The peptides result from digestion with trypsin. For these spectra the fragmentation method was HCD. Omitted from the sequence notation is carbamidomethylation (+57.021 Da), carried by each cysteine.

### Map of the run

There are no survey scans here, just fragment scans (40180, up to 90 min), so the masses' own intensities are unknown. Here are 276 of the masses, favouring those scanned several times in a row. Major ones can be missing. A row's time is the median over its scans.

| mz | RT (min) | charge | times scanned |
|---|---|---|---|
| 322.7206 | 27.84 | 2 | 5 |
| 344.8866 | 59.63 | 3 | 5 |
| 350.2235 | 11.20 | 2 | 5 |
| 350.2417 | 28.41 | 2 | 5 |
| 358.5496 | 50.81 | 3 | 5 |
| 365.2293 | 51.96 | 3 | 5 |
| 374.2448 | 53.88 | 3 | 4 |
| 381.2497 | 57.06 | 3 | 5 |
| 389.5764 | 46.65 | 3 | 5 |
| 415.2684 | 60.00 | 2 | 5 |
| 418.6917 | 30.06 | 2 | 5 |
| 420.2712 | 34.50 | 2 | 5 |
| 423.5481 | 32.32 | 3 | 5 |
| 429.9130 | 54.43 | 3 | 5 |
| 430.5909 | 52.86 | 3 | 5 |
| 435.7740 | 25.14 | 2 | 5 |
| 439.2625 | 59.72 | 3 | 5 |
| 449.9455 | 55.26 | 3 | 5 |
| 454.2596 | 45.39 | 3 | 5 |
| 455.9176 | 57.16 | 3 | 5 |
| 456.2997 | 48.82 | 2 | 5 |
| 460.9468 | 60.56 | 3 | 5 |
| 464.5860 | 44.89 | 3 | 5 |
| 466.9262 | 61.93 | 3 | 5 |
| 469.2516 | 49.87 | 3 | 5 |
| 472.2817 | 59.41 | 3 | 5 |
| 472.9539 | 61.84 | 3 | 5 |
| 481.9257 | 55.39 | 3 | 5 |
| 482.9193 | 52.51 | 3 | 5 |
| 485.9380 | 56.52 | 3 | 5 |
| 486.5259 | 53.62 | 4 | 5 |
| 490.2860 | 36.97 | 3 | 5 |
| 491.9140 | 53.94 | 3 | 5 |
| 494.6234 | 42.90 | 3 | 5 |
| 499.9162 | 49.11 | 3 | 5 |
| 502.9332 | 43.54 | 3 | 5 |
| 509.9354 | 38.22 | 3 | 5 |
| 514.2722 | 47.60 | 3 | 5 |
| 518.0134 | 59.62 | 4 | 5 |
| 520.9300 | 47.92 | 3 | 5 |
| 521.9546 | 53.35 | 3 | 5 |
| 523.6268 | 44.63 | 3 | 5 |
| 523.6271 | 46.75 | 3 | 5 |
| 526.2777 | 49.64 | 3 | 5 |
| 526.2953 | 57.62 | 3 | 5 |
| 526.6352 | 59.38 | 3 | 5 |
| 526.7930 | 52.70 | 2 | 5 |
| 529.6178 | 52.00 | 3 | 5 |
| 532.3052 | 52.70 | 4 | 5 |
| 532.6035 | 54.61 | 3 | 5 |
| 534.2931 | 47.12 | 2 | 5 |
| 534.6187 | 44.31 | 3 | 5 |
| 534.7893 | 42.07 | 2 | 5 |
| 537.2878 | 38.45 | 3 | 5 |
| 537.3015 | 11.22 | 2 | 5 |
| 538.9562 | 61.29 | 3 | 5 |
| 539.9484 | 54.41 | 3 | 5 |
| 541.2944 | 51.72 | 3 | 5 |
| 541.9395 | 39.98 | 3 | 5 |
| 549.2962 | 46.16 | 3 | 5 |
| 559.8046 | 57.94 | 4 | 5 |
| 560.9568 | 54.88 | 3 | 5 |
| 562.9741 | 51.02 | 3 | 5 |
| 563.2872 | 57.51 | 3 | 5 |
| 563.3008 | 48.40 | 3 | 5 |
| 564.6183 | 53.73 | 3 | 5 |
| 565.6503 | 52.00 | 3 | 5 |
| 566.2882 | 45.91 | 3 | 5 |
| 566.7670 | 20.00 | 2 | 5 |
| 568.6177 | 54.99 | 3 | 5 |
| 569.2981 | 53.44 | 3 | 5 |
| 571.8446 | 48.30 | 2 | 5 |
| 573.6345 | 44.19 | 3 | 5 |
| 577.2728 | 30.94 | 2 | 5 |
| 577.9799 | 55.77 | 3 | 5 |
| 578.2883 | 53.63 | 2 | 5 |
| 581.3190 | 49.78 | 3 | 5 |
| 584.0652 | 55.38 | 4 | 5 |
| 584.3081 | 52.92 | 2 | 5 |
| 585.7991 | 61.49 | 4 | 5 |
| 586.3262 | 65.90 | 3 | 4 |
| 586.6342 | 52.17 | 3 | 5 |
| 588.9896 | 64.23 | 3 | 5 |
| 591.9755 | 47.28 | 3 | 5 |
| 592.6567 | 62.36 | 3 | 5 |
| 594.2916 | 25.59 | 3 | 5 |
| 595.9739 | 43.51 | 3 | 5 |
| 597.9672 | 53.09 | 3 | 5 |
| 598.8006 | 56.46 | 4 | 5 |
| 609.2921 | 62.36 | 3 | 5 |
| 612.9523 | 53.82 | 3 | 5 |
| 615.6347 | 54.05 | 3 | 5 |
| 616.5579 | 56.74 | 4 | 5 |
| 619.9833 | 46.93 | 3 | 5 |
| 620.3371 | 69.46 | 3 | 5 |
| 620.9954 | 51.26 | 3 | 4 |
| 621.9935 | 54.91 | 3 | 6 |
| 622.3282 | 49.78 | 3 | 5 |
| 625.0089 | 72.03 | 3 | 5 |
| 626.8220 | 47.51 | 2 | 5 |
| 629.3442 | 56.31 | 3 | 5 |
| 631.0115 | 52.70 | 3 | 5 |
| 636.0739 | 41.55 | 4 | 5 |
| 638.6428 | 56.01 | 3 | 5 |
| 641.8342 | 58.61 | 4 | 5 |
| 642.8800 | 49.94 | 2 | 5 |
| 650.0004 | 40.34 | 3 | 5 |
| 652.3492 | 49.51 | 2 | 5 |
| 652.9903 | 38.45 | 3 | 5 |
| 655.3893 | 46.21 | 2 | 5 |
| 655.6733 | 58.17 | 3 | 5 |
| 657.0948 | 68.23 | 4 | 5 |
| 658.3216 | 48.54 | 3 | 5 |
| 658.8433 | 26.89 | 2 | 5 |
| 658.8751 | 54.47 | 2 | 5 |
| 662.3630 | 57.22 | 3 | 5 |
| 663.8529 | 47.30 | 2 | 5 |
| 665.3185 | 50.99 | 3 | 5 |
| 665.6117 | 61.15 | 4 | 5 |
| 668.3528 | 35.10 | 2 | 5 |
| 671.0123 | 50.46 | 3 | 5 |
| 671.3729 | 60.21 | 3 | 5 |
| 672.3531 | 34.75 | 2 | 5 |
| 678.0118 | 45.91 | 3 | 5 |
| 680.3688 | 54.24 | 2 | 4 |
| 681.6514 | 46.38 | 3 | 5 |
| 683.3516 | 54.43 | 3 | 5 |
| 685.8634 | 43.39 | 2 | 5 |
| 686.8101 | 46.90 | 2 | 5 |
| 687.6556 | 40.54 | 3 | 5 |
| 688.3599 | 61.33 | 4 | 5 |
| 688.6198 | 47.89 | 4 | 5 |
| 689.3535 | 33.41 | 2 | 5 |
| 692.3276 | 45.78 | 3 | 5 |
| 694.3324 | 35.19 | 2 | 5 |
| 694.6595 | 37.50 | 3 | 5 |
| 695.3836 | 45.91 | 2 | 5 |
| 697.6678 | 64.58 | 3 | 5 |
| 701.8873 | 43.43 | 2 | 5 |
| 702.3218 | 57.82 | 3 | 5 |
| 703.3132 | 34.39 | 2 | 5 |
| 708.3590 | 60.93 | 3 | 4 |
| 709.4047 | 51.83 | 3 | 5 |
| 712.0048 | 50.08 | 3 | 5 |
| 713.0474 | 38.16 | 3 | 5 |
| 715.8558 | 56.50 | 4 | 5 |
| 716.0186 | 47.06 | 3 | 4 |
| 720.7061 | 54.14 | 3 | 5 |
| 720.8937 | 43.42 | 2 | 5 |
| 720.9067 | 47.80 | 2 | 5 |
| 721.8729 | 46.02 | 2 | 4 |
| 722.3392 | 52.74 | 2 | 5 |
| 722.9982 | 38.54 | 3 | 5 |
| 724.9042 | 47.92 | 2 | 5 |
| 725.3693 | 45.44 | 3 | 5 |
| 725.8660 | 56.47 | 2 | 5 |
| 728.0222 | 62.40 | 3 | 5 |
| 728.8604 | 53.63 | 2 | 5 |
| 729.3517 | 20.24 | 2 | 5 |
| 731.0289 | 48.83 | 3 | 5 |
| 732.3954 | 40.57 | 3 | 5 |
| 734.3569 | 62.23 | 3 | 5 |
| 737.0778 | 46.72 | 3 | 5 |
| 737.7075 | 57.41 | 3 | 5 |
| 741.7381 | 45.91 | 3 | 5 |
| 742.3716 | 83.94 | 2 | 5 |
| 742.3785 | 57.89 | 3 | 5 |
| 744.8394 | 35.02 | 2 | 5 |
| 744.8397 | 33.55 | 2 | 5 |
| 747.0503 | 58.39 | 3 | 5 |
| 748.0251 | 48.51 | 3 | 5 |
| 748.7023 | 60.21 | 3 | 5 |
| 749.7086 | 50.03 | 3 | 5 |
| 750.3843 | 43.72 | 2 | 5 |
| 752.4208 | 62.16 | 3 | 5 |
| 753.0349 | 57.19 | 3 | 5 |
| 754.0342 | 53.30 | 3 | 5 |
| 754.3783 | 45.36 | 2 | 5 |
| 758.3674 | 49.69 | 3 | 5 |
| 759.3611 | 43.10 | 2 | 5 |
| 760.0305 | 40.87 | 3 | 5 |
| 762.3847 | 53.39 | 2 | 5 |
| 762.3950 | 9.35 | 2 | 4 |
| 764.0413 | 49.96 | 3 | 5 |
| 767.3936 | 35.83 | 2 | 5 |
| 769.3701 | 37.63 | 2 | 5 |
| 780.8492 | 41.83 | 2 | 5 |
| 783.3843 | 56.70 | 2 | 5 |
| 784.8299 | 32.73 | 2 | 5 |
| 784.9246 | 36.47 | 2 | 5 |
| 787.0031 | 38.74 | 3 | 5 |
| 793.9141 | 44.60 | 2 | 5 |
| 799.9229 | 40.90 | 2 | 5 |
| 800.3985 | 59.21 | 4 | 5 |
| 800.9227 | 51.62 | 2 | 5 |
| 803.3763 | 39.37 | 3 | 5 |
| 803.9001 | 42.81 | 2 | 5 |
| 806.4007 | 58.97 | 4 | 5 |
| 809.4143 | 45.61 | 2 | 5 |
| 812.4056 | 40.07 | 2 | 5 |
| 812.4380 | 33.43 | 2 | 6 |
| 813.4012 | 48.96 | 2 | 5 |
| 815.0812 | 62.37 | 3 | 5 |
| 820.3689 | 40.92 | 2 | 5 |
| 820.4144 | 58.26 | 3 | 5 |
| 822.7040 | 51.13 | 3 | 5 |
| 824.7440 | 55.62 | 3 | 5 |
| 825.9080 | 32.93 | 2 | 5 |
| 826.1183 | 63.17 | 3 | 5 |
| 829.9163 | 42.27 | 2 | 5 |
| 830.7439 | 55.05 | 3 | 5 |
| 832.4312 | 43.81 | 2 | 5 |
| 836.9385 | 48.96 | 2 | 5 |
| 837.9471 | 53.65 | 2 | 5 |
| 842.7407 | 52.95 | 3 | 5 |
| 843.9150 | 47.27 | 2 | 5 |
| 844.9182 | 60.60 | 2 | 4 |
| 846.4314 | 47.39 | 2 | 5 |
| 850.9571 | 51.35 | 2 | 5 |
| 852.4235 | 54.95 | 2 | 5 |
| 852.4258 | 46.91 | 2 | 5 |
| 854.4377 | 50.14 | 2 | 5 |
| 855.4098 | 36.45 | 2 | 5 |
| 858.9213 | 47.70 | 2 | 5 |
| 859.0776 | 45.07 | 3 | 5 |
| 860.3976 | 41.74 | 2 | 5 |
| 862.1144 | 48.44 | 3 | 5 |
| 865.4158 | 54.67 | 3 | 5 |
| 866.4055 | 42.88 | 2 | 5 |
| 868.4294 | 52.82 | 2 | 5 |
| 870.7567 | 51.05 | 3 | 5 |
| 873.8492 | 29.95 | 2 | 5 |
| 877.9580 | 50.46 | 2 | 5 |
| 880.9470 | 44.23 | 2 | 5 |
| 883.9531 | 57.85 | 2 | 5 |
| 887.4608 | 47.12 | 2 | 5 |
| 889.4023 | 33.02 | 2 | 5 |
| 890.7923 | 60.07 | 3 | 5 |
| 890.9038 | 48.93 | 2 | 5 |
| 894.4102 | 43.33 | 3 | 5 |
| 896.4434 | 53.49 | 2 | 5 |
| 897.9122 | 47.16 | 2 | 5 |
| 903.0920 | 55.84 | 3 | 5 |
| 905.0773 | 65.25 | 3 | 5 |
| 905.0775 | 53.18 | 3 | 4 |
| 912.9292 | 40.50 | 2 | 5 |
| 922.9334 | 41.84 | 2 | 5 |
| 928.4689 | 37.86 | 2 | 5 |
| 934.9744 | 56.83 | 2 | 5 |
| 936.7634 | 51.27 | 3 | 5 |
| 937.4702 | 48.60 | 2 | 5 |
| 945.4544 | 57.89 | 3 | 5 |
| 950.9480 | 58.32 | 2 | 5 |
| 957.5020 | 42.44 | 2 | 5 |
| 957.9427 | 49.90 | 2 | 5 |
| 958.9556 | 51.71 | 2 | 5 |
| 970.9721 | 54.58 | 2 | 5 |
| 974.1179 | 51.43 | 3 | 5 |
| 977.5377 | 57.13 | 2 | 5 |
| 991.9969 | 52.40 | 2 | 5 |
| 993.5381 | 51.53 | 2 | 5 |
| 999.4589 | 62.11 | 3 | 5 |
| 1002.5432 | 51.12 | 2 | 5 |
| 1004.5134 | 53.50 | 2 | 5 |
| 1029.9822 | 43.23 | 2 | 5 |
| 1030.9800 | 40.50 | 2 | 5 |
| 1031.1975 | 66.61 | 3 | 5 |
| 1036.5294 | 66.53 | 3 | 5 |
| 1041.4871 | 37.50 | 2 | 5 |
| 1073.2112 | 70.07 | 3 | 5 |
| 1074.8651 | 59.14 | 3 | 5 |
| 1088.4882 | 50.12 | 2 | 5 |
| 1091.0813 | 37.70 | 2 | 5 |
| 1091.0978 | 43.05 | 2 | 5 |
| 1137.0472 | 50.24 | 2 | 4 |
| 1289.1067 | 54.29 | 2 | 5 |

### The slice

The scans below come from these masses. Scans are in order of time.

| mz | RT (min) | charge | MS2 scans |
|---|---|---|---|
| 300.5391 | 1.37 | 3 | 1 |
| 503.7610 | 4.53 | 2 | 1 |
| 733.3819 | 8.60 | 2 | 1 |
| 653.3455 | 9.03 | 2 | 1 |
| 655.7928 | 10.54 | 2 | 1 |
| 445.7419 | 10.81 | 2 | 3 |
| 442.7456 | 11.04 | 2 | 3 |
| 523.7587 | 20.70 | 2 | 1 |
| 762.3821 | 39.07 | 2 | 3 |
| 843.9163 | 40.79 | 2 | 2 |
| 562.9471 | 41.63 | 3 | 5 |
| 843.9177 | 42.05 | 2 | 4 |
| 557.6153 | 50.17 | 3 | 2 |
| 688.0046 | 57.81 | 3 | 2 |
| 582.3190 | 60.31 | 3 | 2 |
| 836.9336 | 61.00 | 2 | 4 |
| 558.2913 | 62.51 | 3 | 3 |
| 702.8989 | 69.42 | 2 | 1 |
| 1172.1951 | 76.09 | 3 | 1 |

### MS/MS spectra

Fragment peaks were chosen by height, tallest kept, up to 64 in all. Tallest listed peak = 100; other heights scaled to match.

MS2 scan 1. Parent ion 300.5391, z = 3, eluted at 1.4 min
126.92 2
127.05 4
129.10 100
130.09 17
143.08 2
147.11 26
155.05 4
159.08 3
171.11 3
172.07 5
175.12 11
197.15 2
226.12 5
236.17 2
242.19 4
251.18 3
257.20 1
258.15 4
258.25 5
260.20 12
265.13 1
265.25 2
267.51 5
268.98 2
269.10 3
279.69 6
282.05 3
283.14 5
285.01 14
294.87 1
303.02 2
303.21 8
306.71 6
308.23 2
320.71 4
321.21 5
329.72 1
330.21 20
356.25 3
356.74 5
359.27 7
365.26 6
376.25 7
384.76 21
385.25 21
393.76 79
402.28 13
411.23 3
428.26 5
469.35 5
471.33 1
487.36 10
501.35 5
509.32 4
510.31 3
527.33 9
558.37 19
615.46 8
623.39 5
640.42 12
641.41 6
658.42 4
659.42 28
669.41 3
Peptide: LGNKKVLK (prob. 99%)
Peak labels: 129.10 (y1-H2O+), 130.09 (y1-NH3+), 147.11 (y1+), 171.11 (b2+), 242.19 (y2-H2O+), 260.20 (y2+), 294.87 (prec-NH3+++), 308.23 (y5++), 320.71 (b6++), 356.74 (y6-NH3++), 359.27 (y3+), 365.26 (y6++), 385.25 (y7-NH3++), 393.76 (y7++), 428.26 (internal GNKK), 469.35 (y4-H2O+), 487.36 (y4+), 615.46 (y5+), 623.39 (b6-NH3+), 640.42 (b6+)

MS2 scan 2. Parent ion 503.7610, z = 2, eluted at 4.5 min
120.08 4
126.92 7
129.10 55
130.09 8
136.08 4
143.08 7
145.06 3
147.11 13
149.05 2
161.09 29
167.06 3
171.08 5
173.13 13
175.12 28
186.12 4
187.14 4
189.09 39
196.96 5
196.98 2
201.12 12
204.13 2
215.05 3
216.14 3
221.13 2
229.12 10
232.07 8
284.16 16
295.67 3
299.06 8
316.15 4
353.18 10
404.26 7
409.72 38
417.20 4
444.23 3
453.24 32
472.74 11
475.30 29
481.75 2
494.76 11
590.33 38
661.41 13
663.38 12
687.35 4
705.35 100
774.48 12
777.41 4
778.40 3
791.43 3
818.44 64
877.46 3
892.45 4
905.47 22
Peptide: TSLDDATKR (prob. 99%)
Peak labels: 161.09 (a2+), 171.08 (b2-H2O+), 173.13 (internal SL-CO), 175.12 (y1+), 189.09 (b2+), 201.12 (internal SL), 229.12 (internal LD), 284.16 (b3-H2O+), 295.67 (y5++), 316.15 (internal SLD), 353.18 (y6++), 404.26 (y3+), 409.72 (y7++), 417.20 (b4+), 444.23 (y8-H2O++), 453.24 (y8++), 475.30 (y4+), 494.76 (prec-H2O++), 590.33 (y5+), 687.35 (y6-H2O+), 705.35 (y6+), 818.44 (y7+), 905.47 (y8+)

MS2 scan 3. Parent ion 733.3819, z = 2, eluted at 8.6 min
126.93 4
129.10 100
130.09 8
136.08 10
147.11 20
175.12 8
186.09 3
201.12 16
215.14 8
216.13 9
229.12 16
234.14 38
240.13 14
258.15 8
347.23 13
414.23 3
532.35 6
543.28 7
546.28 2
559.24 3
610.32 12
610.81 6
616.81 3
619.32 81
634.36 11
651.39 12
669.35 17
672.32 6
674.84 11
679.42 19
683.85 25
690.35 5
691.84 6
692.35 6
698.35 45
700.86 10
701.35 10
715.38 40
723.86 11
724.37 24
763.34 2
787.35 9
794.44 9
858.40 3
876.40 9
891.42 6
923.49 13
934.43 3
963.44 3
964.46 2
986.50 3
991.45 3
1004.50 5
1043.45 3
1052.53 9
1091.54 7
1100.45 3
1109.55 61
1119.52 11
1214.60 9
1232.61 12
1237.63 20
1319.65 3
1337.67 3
Peptide: VEKGEEDFGKISK (prob. 99%)
Peak labels: 129.10 (y1-H2O+), 130.09 (y1-NH3+), 147.11 (y1+), 201.12 (a2+), 216.13 (y2-H2O+), 229.12 (b2+), 234.14 (y2+), 240.13 (internal EK-H2O), 258.15 (internal EK), 347.23 (y3+), 414.23 (b4+), 532.35 (y5+), 543.28 (b5+), 546.28 (y10-H2O++), 610.32 (y11-H2O++), 610.81 (y11-NH3++), 616.81 (b11++), 619.32 (y11++), 672.32 (b6+), 674.84 (y12-H2O++), 679.42 (y6+), 683.85 (y12++), 724.37 (prec-H2O++), 787.35 (b7+), 794.44 (y7+), 923.49 (y8+), 934.43 (b8+), 963.44 (a9+), 991.45 (b9+), 1052.53 (y9+), 1091.54 (y10-H2O+), 1109.55 (y10+), 1119.52 (b10+), 1214.60 (b11-H2O+), 1232.61 (b11+), 1237.63 (y11+), 1319.65 (b12+)

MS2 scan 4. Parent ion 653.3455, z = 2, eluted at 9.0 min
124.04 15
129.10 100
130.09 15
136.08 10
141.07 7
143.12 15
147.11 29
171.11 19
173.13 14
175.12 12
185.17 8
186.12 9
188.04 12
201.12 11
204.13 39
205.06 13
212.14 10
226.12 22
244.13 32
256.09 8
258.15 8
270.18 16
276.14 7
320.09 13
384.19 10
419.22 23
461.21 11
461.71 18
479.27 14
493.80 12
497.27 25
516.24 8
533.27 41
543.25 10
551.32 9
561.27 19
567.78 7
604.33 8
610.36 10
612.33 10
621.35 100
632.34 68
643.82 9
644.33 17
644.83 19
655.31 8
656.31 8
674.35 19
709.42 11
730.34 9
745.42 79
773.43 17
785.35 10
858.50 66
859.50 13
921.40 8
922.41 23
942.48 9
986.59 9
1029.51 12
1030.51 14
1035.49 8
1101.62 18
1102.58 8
Peptide: GM[Oxidation]DKLIVNSQGK (prob. 99%)
Peak labels: 129.10 (y1-H2O+), 130.09 (y1-NH3+), 141.07 (b2-CH4SO+), 147.11 (y1+), 186.12 (y2-H2O+), 204.13 (y2+), 205.06 (b2+), 244.13 (internal DK), 256.09 (b3-CH4SO+), 320.09 (b3+), 384.19 (b4-CH4SO+), 419.22 (y4+), 493.80 (y9++), 497.27 (b5-CH4SO+), 516.24 (y5-NH3+), 533.27 (y5+), 551.32 (y10++), 561.27 (b5+), 610.36 (b6-CH4SO+), 621.35 (prec-CH4SO++), 632.34 (y6+), 644.83 (prec-NH3++), 674.35 (b6+), 709.42 (b7-CH4SO+), 745.42 (y7+), 773.43 (b7+), 858.50 (y8+), 986.59 (y9+), 1101.62 (y10+)

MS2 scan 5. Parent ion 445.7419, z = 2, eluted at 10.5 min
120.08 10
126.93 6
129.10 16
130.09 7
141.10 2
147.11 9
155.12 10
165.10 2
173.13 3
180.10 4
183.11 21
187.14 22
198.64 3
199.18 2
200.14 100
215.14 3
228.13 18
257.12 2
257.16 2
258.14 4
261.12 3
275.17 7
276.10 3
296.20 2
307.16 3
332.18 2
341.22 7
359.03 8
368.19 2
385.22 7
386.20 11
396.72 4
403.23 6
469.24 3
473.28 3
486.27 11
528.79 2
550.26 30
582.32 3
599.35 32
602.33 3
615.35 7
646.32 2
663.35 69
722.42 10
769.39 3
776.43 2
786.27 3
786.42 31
Peptide: NLLM[Oxidation]QQK (prob. 99%)
Peak labels: 129.10 (y1-H2O+), 130.09 (y1-NH3+), 147.11 (y1+), 200.14 (a2+), 228.13 (b2+), 257.12 (internal QQ), 257.16 (y2-H2O+), 258.14 (y2-NH3+), 261.12 (internal LM[Oxidation]), 275.17 (y2+), 276.10 (internal M[Oxidation]Q), 332.18 (y5++), 341.22 (b3+), 385.22 (y3-H2O+), 386.20 (y3-NH3+), 403.23 (y3+), 486.27 (y4-CH4SO+), 550.26 (y4+), 599.35 (y5-CH4SO+), 646.32 (y5-NH3+), 663.35 (y5+), 776.43 (y6+)

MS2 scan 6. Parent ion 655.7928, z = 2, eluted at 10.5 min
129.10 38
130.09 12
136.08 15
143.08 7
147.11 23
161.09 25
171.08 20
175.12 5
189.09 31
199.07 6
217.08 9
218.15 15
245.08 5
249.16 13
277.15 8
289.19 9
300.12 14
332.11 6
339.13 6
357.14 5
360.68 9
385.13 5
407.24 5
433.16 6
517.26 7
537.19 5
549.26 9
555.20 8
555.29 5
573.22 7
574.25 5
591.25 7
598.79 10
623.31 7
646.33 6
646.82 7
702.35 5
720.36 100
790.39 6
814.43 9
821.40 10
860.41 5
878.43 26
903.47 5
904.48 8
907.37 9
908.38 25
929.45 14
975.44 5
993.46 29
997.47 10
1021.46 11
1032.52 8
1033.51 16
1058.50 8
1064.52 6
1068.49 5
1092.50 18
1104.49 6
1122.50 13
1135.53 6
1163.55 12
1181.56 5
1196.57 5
Peptide: TSEDGTPSEM[Oxidation]LK (prob. 99%)
Peak labels: 129.10 (y1-H2O+), 130.09 (y1-NH3+), 147.11 (y1+), 161.09 (a2+), 171.08 (b2-H2O+), 189.09 (b2+), 217.08 (internal SE), 245.08 (internal ED), 300.12 (b3-H2O+), 332.11 (internal SED), 360.68 (y6++), 433.16 (b4+), 573.22 (b6-H2O+), 574.25 (internal PSEM[Oxidation]L), 623.31 (y5+), 702.35 (y6-H2O+), 720.36 (y6+), 814.43 (y8-CH4SO+), 821.40 (y7+), 878.43 (y8+), 929.45 (y9-CH4SO+), 975.44 (y9-H2O+), 993.46 (y9+), 1058.50 (y10-CH4SO+), 1104.49 (y10-H2O+), 1122.50 (y10+)

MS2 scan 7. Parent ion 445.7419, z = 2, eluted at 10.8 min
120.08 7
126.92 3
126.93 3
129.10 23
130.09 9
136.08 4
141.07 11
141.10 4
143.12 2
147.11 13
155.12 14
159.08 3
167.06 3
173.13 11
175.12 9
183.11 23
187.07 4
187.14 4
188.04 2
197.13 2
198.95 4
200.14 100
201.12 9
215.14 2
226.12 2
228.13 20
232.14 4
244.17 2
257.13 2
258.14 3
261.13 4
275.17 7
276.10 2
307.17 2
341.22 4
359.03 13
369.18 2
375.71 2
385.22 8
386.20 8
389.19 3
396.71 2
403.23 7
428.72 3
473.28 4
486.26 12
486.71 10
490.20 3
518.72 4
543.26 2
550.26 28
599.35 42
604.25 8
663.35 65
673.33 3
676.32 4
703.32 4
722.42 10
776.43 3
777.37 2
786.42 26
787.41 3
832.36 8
Same precursor as scan 5 and at about the same time. Shared peaks include that scan's b2+, b3+, y1+, y2+, y3+, y4+, y5+ and y6+.
Peptide: NLLM[Oxidation]QQK (prob. 99%)
Peak labels: 129.10 (y1-H2O+), 130.09 (y1-NH3+), 147.11 (y1+), 200.14 (a2+), 228.13 (b2+), 257.13 (internal QQ), 258.14 (y2-NH3+), 261.13 (internal LM[Oxidation]), 275.17 (y2+), 276.10 (internal M[Oxidation]Q), 341.22 (b3+), 385.22 (y3-H2O+), 386.20 (y3-NH3+), 389.19 (internal LM[Oxidation]Q), 403.23 (y3+), 486.26 (y4-CH4SO+), 550.26 (y4+), 599.35 (y5-CH4SO+), 663.35 (y5+), 776.43 (y6+)

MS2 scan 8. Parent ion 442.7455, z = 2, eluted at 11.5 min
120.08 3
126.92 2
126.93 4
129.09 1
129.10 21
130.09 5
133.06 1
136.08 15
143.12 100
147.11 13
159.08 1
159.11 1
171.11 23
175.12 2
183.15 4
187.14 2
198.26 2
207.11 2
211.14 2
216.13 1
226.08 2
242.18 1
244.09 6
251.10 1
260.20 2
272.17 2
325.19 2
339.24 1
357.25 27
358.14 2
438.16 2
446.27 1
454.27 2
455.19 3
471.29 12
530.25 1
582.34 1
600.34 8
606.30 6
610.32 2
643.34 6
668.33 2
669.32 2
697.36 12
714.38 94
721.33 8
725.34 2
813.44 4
Peptide: AVNENPLK (prob. 99%)
Peak labels: 129.10 (y1-H2O+), 130.09 (y1-NH3+), 143.12 (a2+), 147.11 (y1+), 171.11 (b2+), 183.15 (internal PL-CO), 211.14 (internal PL), 226.08 (internal NE-H2O), 242.18 (y2-H2O+), 244.09 (internal NE), 260.20 (y2+), 325.19 (internal NPL), 339.24 (y3-H2O+), 357.25 (y3+), 358.14 (internal NEN), 454.27 (y4-NH3+), 455.19 (internal NENP), 471.29 (y4+), 600.34 (y5+), 697.36 (y6-NH3+), 714.38 (y6+), 813.44 (y7+)

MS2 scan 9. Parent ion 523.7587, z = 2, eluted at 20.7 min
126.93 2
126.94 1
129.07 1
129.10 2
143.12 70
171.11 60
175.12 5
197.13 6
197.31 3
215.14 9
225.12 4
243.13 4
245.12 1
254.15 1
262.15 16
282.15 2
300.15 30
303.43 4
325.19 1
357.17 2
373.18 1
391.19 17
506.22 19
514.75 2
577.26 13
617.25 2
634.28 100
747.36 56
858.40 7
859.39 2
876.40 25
Peptide: GLELGADESR (prob. 99%)
Peak labels: 129.07 (internal GA), 143.12 (a2+), 171.11 (b2+), 175.12 (y1+), 215.14 (internal LE-CO), 225.12 (internal LE-H2O), 243.13 (internal LE), 245.12 (y2-NH3+), 262.15 (y2+), 282.15 (b3-H2O+), 300.15 (b3+), 357.17 (internal LGAD), 373.18 (y3-H2O+), 391.19 (y3+), 506.22 (y4+), 514.75 (prec-H2O++), 577.26 (y5+), 617.25 (y6-NH3+), 634.28 (y6+), 747.36 (y7+), 858.40 (y8-H2O+), 876.40 (y8+)

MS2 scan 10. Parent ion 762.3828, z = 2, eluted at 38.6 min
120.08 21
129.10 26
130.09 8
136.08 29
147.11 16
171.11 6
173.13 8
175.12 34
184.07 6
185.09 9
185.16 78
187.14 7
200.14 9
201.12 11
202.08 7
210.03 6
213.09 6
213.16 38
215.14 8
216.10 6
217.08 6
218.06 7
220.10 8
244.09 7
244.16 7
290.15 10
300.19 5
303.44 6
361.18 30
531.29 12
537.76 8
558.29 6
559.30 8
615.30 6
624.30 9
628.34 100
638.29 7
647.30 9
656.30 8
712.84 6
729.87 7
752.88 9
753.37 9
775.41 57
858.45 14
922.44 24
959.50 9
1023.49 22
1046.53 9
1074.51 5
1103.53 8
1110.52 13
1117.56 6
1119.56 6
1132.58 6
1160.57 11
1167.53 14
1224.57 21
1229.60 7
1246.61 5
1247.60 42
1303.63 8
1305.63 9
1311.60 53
Peptide: VLSGGSTM[Oxidation]FPGIADR (prob. 99%)
Peak labels: 120.08 (Imm-F), 171.11 (internal GI), 173.13 (internal LS-CO), 175.12 (y1+), 184.07 (internal SGG-H2O), 185.16 (a2+), 201.12 (internal LS), 202.08 (internal SGG), 213.16 (b2+), 290.15 (y2+), 300.19 (b3+), 361.18 (y3+), 531.29 (y5+), 624.30 (y13-CH4SO++), 628.34 (y6+), 647.30 (y13-H2O++), 656.30 (y13++), 712.84 (y14++), 753.37 (prec-H2O++), 775.41 (y7+), 858.45 (y8-CH4SO+), 922.44 (y8+), 1023.49 (y9+), 1046.53 (y10-CH4SO+), 1110.52 (y10+), 1160.57 (y12-CH4SO+), 1167.53 (y11+), 1224.57 (y12+), 1247.60 (y13-CH4SO+), 1311.60 (y13+)

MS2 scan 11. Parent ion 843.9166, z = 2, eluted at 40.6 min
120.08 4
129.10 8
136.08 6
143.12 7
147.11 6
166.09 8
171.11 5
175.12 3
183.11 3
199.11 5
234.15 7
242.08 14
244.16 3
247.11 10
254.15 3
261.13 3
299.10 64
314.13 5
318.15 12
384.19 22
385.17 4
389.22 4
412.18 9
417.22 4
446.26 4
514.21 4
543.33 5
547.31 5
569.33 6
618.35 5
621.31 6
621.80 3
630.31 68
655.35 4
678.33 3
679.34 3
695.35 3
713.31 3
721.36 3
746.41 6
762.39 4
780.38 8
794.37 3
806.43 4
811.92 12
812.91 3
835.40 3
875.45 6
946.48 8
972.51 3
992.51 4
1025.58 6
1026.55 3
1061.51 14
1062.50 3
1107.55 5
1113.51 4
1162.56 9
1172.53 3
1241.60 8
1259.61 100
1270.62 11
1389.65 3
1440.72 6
Peptide: VM[Oxidation]AVYDSVKDITDSK (prob. 90%)
Peak labels: 129.10 (y1-H2O+), 136.08 (Imm-Y), 147.11 (y1+), 183.11 (b2-CH4SO+), 234.15 (y2+), 247.11 (b2+), 254.15 (b3-CH4SO+), 318.15 (b3+), 389.22 (a4+), 417.22 (b4+), 678.33 (y6+), 794.37 (y14++), 806.43 (y7+), 811.92 (prec-CH4SO++), 835.40 (prec-NH3++), 992.51 (y9+), 1107.55 (y10+), 1270.62 (y11+), 1440.72 (y13+)

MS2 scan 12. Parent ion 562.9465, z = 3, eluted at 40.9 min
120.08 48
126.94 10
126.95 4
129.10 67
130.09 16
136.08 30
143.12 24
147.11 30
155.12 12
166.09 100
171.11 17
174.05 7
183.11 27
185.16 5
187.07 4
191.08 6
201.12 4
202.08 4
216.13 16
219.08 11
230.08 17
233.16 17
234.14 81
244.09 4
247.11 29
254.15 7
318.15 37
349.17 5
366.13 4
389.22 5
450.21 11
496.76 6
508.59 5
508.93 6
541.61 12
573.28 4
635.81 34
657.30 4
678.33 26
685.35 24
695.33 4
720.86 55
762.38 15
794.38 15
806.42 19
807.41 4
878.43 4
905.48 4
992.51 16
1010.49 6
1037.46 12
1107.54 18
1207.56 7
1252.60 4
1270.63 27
Same neutral mass as scan 11, in a different charge state and at about the same time. Recurring here: scan 11's y1+, y2+, y6+, y7+, y9+, y10+, y11+ and y14++.
Peptide: VM[Oxidation]AVYDSVKDITDSK (prob. 99%)
Peak labels: 129.10 (y1-H2O+), 130.09 (y1-NH3+), 136.08 (Imm-Y), 143.12 (internal AV-CO), 147.11 (y1+), 166.09 (y3-H2O++), 171.11 (internal AV), 183.11 (b2-CH4SO+), 191.08 (internal M[Oxidation]A-CO), 216.13 (y2-H2O+), 219.08 (internal M[Oxidation]A), 234.14 (y2+), 247.11 (b2+), 254.15 (b3-CH4SO+), 318.15 (b3+), 349.17 (y3+), 366.13 (internal YDS), 450.21 (y4+), 496.76 (y9++), 541.61 (prec-CH4SO+++), 635.81 (y11++), 678.33 (y6+), 685.35 (y12++), 720.86 (y13++), 762.38 (y14-CH4SO++), 794.38 (y14++), 806.42 (y7+), 905.48 (y8+), 992.51 (y9+), 1107.54 (y10+), 1252.60 (y11-H2O+), 1270.63 (y11+)

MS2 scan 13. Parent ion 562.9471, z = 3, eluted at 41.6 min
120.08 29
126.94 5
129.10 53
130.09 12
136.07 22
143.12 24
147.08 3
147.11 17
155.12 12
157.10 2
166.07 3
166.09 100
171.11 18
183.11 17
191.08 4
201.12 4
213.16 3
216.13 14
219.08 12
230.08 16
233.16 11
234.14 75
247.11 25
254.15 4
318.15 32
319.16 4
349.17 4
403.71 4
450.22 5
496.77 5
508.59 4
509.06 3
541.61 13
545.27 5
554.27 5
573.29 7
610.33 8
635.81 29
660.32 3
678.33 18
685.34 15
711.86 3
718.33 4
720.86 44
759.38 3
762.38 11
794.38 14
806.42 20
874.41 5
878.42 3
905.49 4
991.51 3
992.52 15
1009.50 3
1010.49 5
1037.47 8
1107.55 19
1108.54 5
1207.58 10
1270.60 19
The same neutral mass as scan 11, at another charge. The peaks in common include that scan's y1+, y2+, y6+, y7+, y9+, y10+, y11+ and y14++.
Peptide: VM[Oxidation]AVYDSVKDITDSK (prob. 99%)
Peak labels: 129.10 (y1-H2O+), 130.09 (y1-NH3+), 136.07 (Imm-Y), 143.12 (internal AV-CO), 147.11 (y1+), 166.09 (y3-H2O++), 171.11 (internal AV), 183.11 (b2-CH4SO+), 191.08 (internal M[Oxidation]A-CO), 216.13 (y2-H2O+), 219.08 (internal M[Oxidation]A), 234.14 (y2+), 247.11 (b2+), 254.15 (b3-CH4SO+), 318.15 (b3+), 349.17 (y3+), 403.71 (y7++), 450.22 (y4+), 496.77 (y9++), 541.61 (prec-CH4SO+++), 545.27 (y10-H2O++), 554.27 (y10++), 635.81 (y11++), 660.32 (y6-H2O+), 678.33 (y6+), 685.34 (y12++), 711.86 (y13-H2O++), 718.33 (b13-H2O++), 720.86 (y13++), 762.38 (y14-CH4SO++), 794.38 (y14++), 806.42 (y7+), 905.49 (y8+), 992.52 (y9+), 1009.50 (b9+), 1107.55 (y10+), 1270.60 (y11+)

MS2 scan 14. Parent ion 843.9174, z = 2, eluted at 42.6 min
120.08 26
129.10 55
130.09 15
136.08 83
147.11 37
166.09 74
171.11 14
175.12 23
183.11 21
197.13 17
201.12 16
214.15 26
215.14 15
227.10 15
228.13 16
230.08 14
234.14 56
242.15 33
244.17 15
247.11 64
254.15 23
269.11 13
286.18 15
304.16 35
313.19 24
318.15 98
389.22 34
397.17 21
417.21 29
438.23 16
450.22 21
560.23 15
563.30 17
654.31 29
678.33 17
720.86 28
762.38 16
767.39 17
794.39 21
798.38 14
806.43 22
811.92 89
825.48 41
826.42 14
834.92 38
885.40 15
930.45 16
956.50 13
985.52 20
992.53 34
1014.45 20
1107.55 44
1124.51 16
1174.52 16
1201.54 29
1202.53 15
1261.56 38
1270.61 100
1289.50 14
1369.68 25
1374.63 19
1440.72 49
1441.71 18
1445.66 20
The same neutral mass as scan 13, at another charge. Shared peaks include scan 13's y4+, y6+, y7+, y9+, y10+, y11+, y13++ and y14++.
Peptide: VM[Oxidation]AVYDSVKDITDSK (prob. 99%)
Peak labels: 129.10 (y1-H2O+), 130.09 (y1-NH3+), 136.08 (Imm-Y), 147.11 (y1+), 171.11 (internal AV), 183.11 (b2-CH4SO+), 197.13 (internal IT-H2O), 215.14 (internal IT), 234.14 (y2+), 247.11 (b2+), 254.15 (b3-CH4SO+), 318.15 (b3+), 389.22 (a4+), 417.21 (b4+), 450.22 (y4+), 563.30 (y5+), 678.33 (y6+), 720.86 (y13++), 762.38 (y14-CH4SO++), 794.39 (y14++), 806.43 (y7+), 811.92 (prec-CH4SO++), 834.92 (prec-H2O++), 992.53 (y9+), 1107.55 (y10+), 1124.51 (b10+), 1270.61 (y11+), 1369.68 (y12+), 1440.72 (y13+)

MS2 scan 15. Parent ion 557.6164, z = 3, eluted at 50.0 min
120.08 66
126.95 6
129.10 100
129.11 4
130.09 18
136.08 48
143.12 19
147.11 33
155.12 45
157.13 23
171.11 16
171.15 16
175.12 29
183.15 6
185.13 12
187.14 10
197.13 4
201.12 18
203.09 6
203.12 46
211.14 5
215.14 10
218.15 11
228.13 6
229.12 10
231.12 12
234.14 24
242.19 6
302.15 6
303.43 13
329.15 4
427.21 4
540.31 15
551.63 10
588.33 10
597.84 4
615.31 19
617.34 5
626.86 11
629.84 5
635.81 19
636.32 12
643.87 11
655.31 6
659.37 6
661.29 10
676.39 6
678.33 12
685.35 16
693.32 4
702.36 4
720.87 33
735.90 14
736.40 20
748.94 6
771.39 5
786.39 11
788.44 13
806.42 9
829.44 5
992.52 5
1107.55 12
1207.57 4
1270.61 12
Relative to scan 12, the neutral mass is about 15.99 Da lighter. Shared peaks include that scan's y6+, y7+, y9+, y10+, y11+, y11++, y12++ and y13++. Moved by the same mass, divided by the ion's charge: that scan's b2+ to 231.12, b3+ to 302.15, y14++ to 786.39.
Peptide: VMAVYDSVKDITDSK (prob. 99%)
Peak labels: 129.10 (y1-H2O+), 130.09 (y1-NH3+), 136.08 (Imm-Y), 147.11 (y1+), 203.12 (a2+), 231.12 (b2+), 234.14 (y2+), 302.15 (b3+), 635.81 (y11++), 661.29 (b6-H2O+), 678.33 (y6+), 685.35 (y12++), 720.87 (y13++), 786.39 (y14++), 806.42 (y7+), 992.52 (y9+), 1107.55 (y10+), 1270.61 (y11+)

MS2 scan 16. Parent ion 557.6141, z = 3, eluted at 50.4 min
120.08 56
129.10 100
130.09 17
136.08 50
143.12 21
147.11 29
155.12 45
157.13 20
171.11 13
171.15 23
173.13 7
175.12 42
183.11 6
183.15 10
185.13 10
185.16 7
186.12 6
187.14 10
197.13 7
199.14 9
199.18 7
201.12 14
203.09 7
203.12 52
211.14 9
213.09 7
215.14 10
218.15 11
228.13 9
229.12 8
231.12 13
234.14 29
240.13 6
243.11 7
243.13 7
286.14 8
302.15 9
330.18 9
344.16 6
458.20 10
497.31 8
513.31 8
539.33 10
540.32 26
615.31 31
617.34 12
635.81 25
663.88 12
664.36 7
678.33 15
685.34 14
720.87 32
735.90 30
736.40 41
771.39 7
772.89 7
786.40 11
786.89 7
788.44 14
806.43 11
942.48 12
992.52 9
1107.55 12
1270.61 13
The same precursor as scan 15 and at about the same time. The peaks in common include scan 15's y6+, y7+, y9+, y10+, y11+, y11++, y12++ and y13++.
Peptide: VMAVYDSVKDITDSK (prob. 99%)
Peak labels: 129.10 (y1-H2O+), 130.09 (y1-NH3+), 136.08 (Imm-Y), 147.11 (y1+), 203.12 (a2+), 231.12 (b2+), 234.14 (y2+), 302.15 (b3+), 635.81 (y11++), 678.33 (y6+), 685.34 (y12++), 720.87 (y13++), 806.43 (y7+), 992.52 (y9+), 1107.55 (y10+), 1270.61 (y11+)

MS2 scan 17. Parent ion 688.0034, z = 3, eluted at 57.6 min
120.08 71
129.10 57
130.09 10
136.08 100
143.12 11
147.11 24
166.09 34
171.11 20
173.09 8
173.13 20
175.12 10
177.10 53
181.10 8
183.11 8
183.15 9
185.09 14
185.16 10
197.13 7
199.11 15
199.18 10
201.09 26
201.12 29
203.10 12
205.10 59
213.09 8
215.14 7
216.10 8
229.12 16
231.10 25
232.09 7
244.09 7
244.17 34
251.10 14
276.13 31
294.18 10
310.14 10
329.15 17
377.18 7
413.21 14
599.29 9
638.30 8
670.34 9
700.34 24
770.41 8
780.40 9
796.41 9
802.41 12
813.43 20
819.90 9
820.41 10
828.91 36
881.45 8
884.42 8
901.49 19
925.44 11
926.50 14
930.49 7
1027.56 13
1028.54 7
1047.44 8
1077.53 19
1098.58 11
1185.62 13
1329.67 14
Peptide: GFAEPTEGSSATLLTWHEK via the M+1 peak (prob. 99%)
Peak labels: 120.08 (Imm-F), 129.10 (y1-H2O+), 130.09 (y1-NH3+), 147.11 (y1+), 177.10 (a2+), 205.10 (b2+), 232.09 (internal GSS), 276.13 (b3+), 413.21 (y3+), 599.29 (y4+), 700.34 (y5+), 780.40 (y14++), 796.41 (y6-NH3+), 813.43 (y6+), 819.90 (y15-H2O++), 820.41 (y15-NH3++), 828.91 (y15++), 884.42 (b17-H2O++), 926.50 (y7+), 1027.56 (y8+), 1098.58 (y9+), 1185.62 (y10+), 1329.67 (y12+)

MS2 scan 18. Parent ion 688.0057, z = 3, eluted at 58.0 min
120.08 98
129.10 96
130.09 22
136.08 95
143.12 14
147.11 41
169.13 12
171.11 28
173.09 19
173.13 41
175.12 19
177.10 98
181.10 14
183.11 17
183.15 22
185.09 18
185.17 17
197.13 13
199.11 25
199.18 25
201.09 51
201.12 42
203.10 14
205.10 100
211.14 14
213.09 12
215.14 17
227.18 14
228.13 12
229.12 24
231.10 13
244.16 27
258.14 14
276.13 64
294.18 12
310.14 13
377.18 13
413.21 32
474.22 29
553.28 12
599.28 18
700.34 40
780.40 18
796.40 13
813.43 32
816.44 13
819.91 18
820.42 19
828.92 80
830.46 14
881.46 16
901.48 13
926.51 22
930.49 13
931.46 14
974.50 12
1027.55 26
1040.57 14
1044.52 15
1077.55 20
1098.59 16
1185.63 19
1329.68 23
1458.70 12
Peptide: GFAEPTEGSSATLLTWHEK via the M+1 peak (prob. 99%)
Peak labels: 120.08 (Imm-F), 129.10 (y1-H2O+), 130.09 (y1-NH3+), 147.11 (y1+), 171.11 (internal PT-CO), 173.09 (internal AT), 177.10 (a2+), 181.10 (internal PT-H2O), 197.13 (internal TL-H2O), 199.11 (internal PT), 199.18 (internal LL-CO), 201.09 (internal AE), 203.10 (internal TE-CO), 205.10 (b2+), 213.09 (internal TE-H2O), 215.14 (internal TL), 227.18 (internal LL), 231.10 (internal TE), 258.14 (y2-H2O+), 276.13 (b3+), 413.21 (y3+), 700.34 (y5+), 796.40 (y6-NH3+), 813.43 (y6+), 819.91 (y15-H2O++), 828.92 (y15++), 926.51 (y7+), 1027.55 (y8+), 1098.59 (y9+), 1185.63 (y10+), 1329.68 (y12+)

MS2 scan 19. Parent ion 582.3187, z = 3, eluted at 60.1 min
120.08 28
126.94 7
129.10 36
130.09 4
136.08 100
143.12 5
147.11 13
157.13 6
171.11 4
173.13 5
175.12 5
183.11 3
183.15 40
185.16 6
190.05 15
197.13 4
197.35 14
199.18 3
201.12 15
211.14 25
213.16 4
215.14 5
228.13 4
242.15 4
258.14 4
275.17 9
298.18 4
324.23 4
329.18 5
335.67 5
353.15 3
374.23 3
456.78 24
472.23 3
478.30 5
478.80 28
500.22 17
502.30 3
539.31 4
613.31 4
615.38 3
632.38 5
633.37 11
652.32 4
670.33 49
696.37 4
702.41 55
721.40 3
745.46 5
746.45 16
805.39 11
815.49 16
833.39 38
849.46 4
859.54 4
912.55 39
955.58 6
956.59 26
Peptide: HSQFIGYPISLQVQK (prob. 99%)
Peak labels: 120.08 (Imm-F), 129.10 (y1-H2O+), 130.09 (y1-NH3+), 136.08 (Imm-Y), 143.12 (internal IG-CO), 147.11 (y1+), 171.11 (internal IG), 173.13 (internal IS-CO), 183.11 (internal IS-H2O), 183.15 (internal PI-CO), 201.12 (internal IS), 211.14 (internal PI), 228.13 (internal QV), 242.15 (internal LQ), 258.14 (y2-NH3+), 275.17 (y2+), 298.18 (internal PIS), 329.18 (internal SLQ), 335.67 (b6++), 353.15 (b3+), 374.23 (y3+), 456.78 (y8++), 472.23 (a4+), 500.22 (b4+), 502.30 (y4+), 539.31 (internal PISLQ), 613.31 (b5+), 615.38 (y5+), 652.32 (b6-H2O+), 670.33 (b6+), 702.41 (y6+), 805.39 (a7+), 815.49 (y7+), 833.39 (b7+), 912.55 (y8+)

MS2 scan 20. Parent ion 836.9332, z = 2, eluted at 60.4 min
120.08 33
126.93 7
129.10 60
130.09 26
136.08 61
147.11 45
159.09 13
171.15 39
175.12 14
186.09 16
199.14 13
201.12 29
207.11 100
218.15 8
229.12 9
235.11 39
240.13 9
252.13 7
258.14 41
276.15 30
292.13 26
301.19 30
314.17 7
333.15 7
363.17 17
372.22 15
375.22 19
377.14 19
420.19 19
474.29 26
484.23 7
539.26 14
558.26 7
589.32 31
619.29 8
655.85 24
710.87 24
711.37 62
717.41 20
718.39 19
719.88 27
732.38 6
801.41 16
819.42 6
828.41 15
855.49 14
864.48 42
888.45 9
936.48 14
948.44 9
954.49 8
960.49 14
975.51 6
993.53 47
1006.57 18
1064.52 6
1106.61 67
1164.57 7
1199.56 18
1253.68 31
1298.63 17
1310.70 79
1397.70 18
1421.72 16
Peptide: AYQGFLEFKDVVEK (prob. 99%)
Peak labels: 120.08 (Imm-F), 129.10 (y1-H2O+), 130.09 (y1-NH3+), 136.08 (Imm-Y), 147.11 (y1+), 171.15 (internal VV-CO), 186.09 (internal QG), 199.14 (internal VV), 201.12 (internal VE-CO), 207.11 (a2+), 229.12 (internal VE), 235.11 (b2+), 258.14 (y2-H2O+), 276.15 (y2+), 292.13 (internal YQ), 314.17 (internal DVV), 333.15 (internal QGF), 363.17 (b3+), 375.22 (y3+), 420.19 (b4+), 474.29 (y4+), 589.32 (y5+), 655.85 (y11++), 710.87 (y12-H2O++), 711.37 (y12-NH3++), 717.41 (y6+), 719.88 (y12++), 801.41 (y13++), 864.48 (y7+), 975.51 (y8-H2O+), 993.53 (y8+), 1106.61 (y9+), 1199.56 (b10+), 1253.68 (y10+), 1298.63 (b11+), 1310.70 (y11+), 1397.70 (b12+), 1421.72 (y12-NH3+)

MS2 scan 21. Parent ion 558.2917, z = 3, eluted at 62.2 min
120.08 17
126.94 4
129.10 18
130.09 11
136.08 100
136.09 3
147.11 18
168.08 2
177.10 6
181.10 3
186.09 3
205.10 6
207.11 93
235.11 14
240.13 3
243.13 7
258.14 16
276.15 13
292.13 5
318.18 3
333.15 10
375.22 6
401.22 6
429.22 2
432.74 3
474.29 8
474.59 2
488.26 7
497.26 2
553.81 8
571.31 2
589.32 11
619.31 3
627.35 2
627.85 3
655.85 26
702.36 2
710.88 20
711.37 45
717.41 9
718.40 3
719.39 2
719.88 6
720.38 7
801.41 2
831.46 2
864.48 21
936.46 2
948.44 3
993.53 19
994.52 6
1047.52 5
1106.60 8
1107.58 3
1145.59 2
Same neutral mass as scan 20, in a different charge state, but 2 min later. The peaks in common include that scan's y5+, y6+, y7+, y8+, y9+, y11++, y12++ and y13++.
Peptide: AYQGFLEFKDVVEK (prob. 99%)
Peak labels: 120.08 (Imm-F), 129.10 (y1-H2O+), 130.09 (y1-NH3+), 136.08 (Imm-Y), 147.11 (y1+), 177.10 (internal GF-CO), 186.09 (internal QG), 205.10 (internal GF), 207.11 (a2+), 235.11 (b2+), 243.13 (internal LE), 258.14 (y2-H2O+), 276.15 (y2+), 292.13 (internal YQ), 318.18 (internal GFL), 333.15 (internal QGF), 375.22 (y3+), 432.74 (y7++), 474.29 (y4+), 488.26 (y8-H2O++), 497.26 (y8++), 553.81 (y9++), 571.31 (y5-H2O+), 589.32 (y5+), 627.35 (y10++), 627.85 (y10++ M+1), 655.85 (y11++), 710.88 (y12-H2O++), 711.37 (y12-NH3++), 717.41 (y6+), 719.88 (y12++), 720.38 (y12++ M+1), 801.41 (y13++), 864.48 (y7+), 993.53 (y8+), 1106.60 (y9+)

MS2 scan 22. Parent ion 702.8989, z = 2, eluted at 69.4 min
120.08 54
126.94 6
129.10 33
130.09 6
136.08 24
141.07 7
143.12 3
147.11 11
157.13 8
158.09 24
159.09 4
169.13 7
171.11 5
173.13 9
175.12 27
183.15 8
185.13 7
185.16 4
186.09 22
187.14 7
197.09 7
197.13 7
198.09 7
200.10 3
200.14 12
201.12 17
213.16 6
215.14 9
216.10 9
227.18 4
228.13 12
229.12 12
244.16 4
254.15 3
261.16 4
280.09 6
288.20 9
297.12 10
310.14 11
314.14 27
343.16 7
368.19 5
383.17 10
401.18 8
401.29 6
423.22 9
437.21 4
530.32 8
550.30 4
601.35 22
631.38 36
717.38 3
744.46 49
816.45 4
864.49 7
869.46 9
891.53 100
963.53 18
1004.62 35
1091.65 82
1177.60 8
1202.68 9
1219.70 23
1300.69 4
Peptide: NAQSLFITELLR (prob. 99%)
Peak labels: 120.08 (Imm-F), 158.09 (a2+), 173.13 (internal SL-CO), 175.12 (y1+), 186.09 (b2+), 187.14 (internal IT-CO), 197.13 (internal IT-H2O), 198.09 (internal QS-H2O), 200.10 (internal AQ), 201.12 (internal SL), 215.14 (internal IT), 216.10 (internal QS), 227.18 (internal LL), 261.16 (internal LF), 288.20 (y2+), 297.12 (b3-NH3+), 314.14 (b3+), 383.17 (b4-H2O+), 401.18 (b4+), 401.29 (y3+), 530.32 (y4+), 601.35 (y10-H2O++), 631.38 (y5+), 744.46 (y6+), 891.53 (y7+), 1004.62 (y8+), 1091.65 (y9+), 1202.68 (y10-NH3+), 1219.70 (y10+)

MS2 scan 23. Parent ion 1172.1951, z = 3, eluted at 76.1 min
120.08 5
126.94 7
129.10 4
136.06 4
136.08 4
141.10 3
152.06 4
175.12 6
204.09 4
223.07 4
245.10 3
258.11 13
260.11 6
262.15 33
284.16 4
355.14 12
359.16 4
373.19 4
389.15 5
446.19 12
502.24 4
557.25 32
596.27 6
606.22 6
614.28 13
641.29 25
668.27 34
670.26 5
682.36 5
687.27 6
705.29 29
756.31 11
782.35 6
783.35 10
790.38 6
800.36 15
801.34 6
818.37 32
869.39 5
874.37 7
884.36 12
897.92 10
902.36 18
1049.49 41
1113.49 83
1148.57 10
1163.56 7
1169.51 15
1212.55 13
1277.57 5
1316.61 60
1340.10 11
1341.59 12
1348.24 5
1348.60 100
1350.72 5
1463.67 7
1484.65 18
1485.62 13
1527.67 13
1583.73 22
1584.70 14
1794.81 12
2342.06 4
Peptide: STQECVIPPCPTDSFPGLWEVPM[Oxidation]IDYTDSR via the M+1 peak (prob. 98%)
Peak labels: 120.08 (Imm-F), 136.08 (Imm-Y), 175.12 (y1+), 245.10 (internal PM[Oxidation]), 258.11 (internal QE), 260.11 (internal CV), 262.15 (y2+), 355.14 (internal PPC), 359.16 (internal TQE), 373.19 (internal CVI), 389.15 (internal ECV), 446.19 (b4+), 557.25 (y9++), 606.22 (b5+), 641.29 (y5+), 668.27 (internal PPCPTD), 682.36 (internal PGLWEV), 687.27 (b6-H2O+), 705.29 (b6+), 756.31 (y6+), 790.38 (a7+), 800.36 (b7-H2O+), 801.34 (b7-NH3+), 818.37 (b7+), 869.39 (y7+), 897.92 (y15++), 1049.49 (y9-CH4SO+), 1113.49 (y9+), 1212.55 (y10+), 1316.61 (y23-CH4SO++), 1340.10 (y23-NH3++), 1341.59 (y11+), 1348.60 (y23++), 1463.67 (y12-CH4SO+), 1485.62 (b13+), 1527.67 (y12+), 1794.81 (y15+), 2342.06 (y20+)

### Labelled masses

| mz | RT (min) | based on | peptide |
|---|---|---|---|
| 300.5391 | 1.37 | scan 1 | LGNKKVLK |
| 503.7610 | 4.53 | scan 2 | TSLDDATKR |
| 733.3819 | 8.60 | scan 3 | VEKGEEDFGKISK |
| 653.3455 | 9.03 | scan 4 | GM[Oxidation]DKLIVNSQGK |
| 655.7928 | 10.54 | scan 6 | TSEDGTPSEM[Oxidation]LK |
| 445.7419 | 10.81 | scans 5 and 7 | NLLM[Oxidation]QQK |
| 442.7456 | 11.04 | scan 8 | AVNENPLK |
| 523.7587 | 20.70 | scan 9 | GLELGADESR |
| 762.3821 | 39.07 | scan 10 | VLSGGSTM[Oxidation]FPGIADR |
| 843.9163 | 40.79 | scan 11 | VM[Oxidation]AVYDSVKDITDSK |
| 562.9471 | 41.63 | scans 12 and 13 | VM[Oxidation]AVYDSVKDITDSK |
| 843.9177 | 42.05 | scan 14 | VM[Oxidation]AVYDSVKDITDSK |
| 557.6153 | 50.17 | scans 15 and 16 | VMAVYDSVKDITDSK |
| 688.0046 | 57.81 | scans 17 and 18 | GFAEPTEGSSATLLTWHEK via the M+1 peak |
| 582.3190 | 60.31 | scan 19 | HSQFIGYPISLQVQK |
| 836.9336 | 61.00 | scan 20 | AYQGFLEFKDVVEK |
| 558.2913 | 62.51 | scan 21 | AYQGFLEFKDVVEK |
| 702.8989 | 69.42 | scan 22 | NAQSLFITELLR |
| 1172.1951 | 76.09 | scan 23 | STQECVIPPCPTDSFPGLWEVPM[Oxidation]IDYTDSR via the M+1 peak |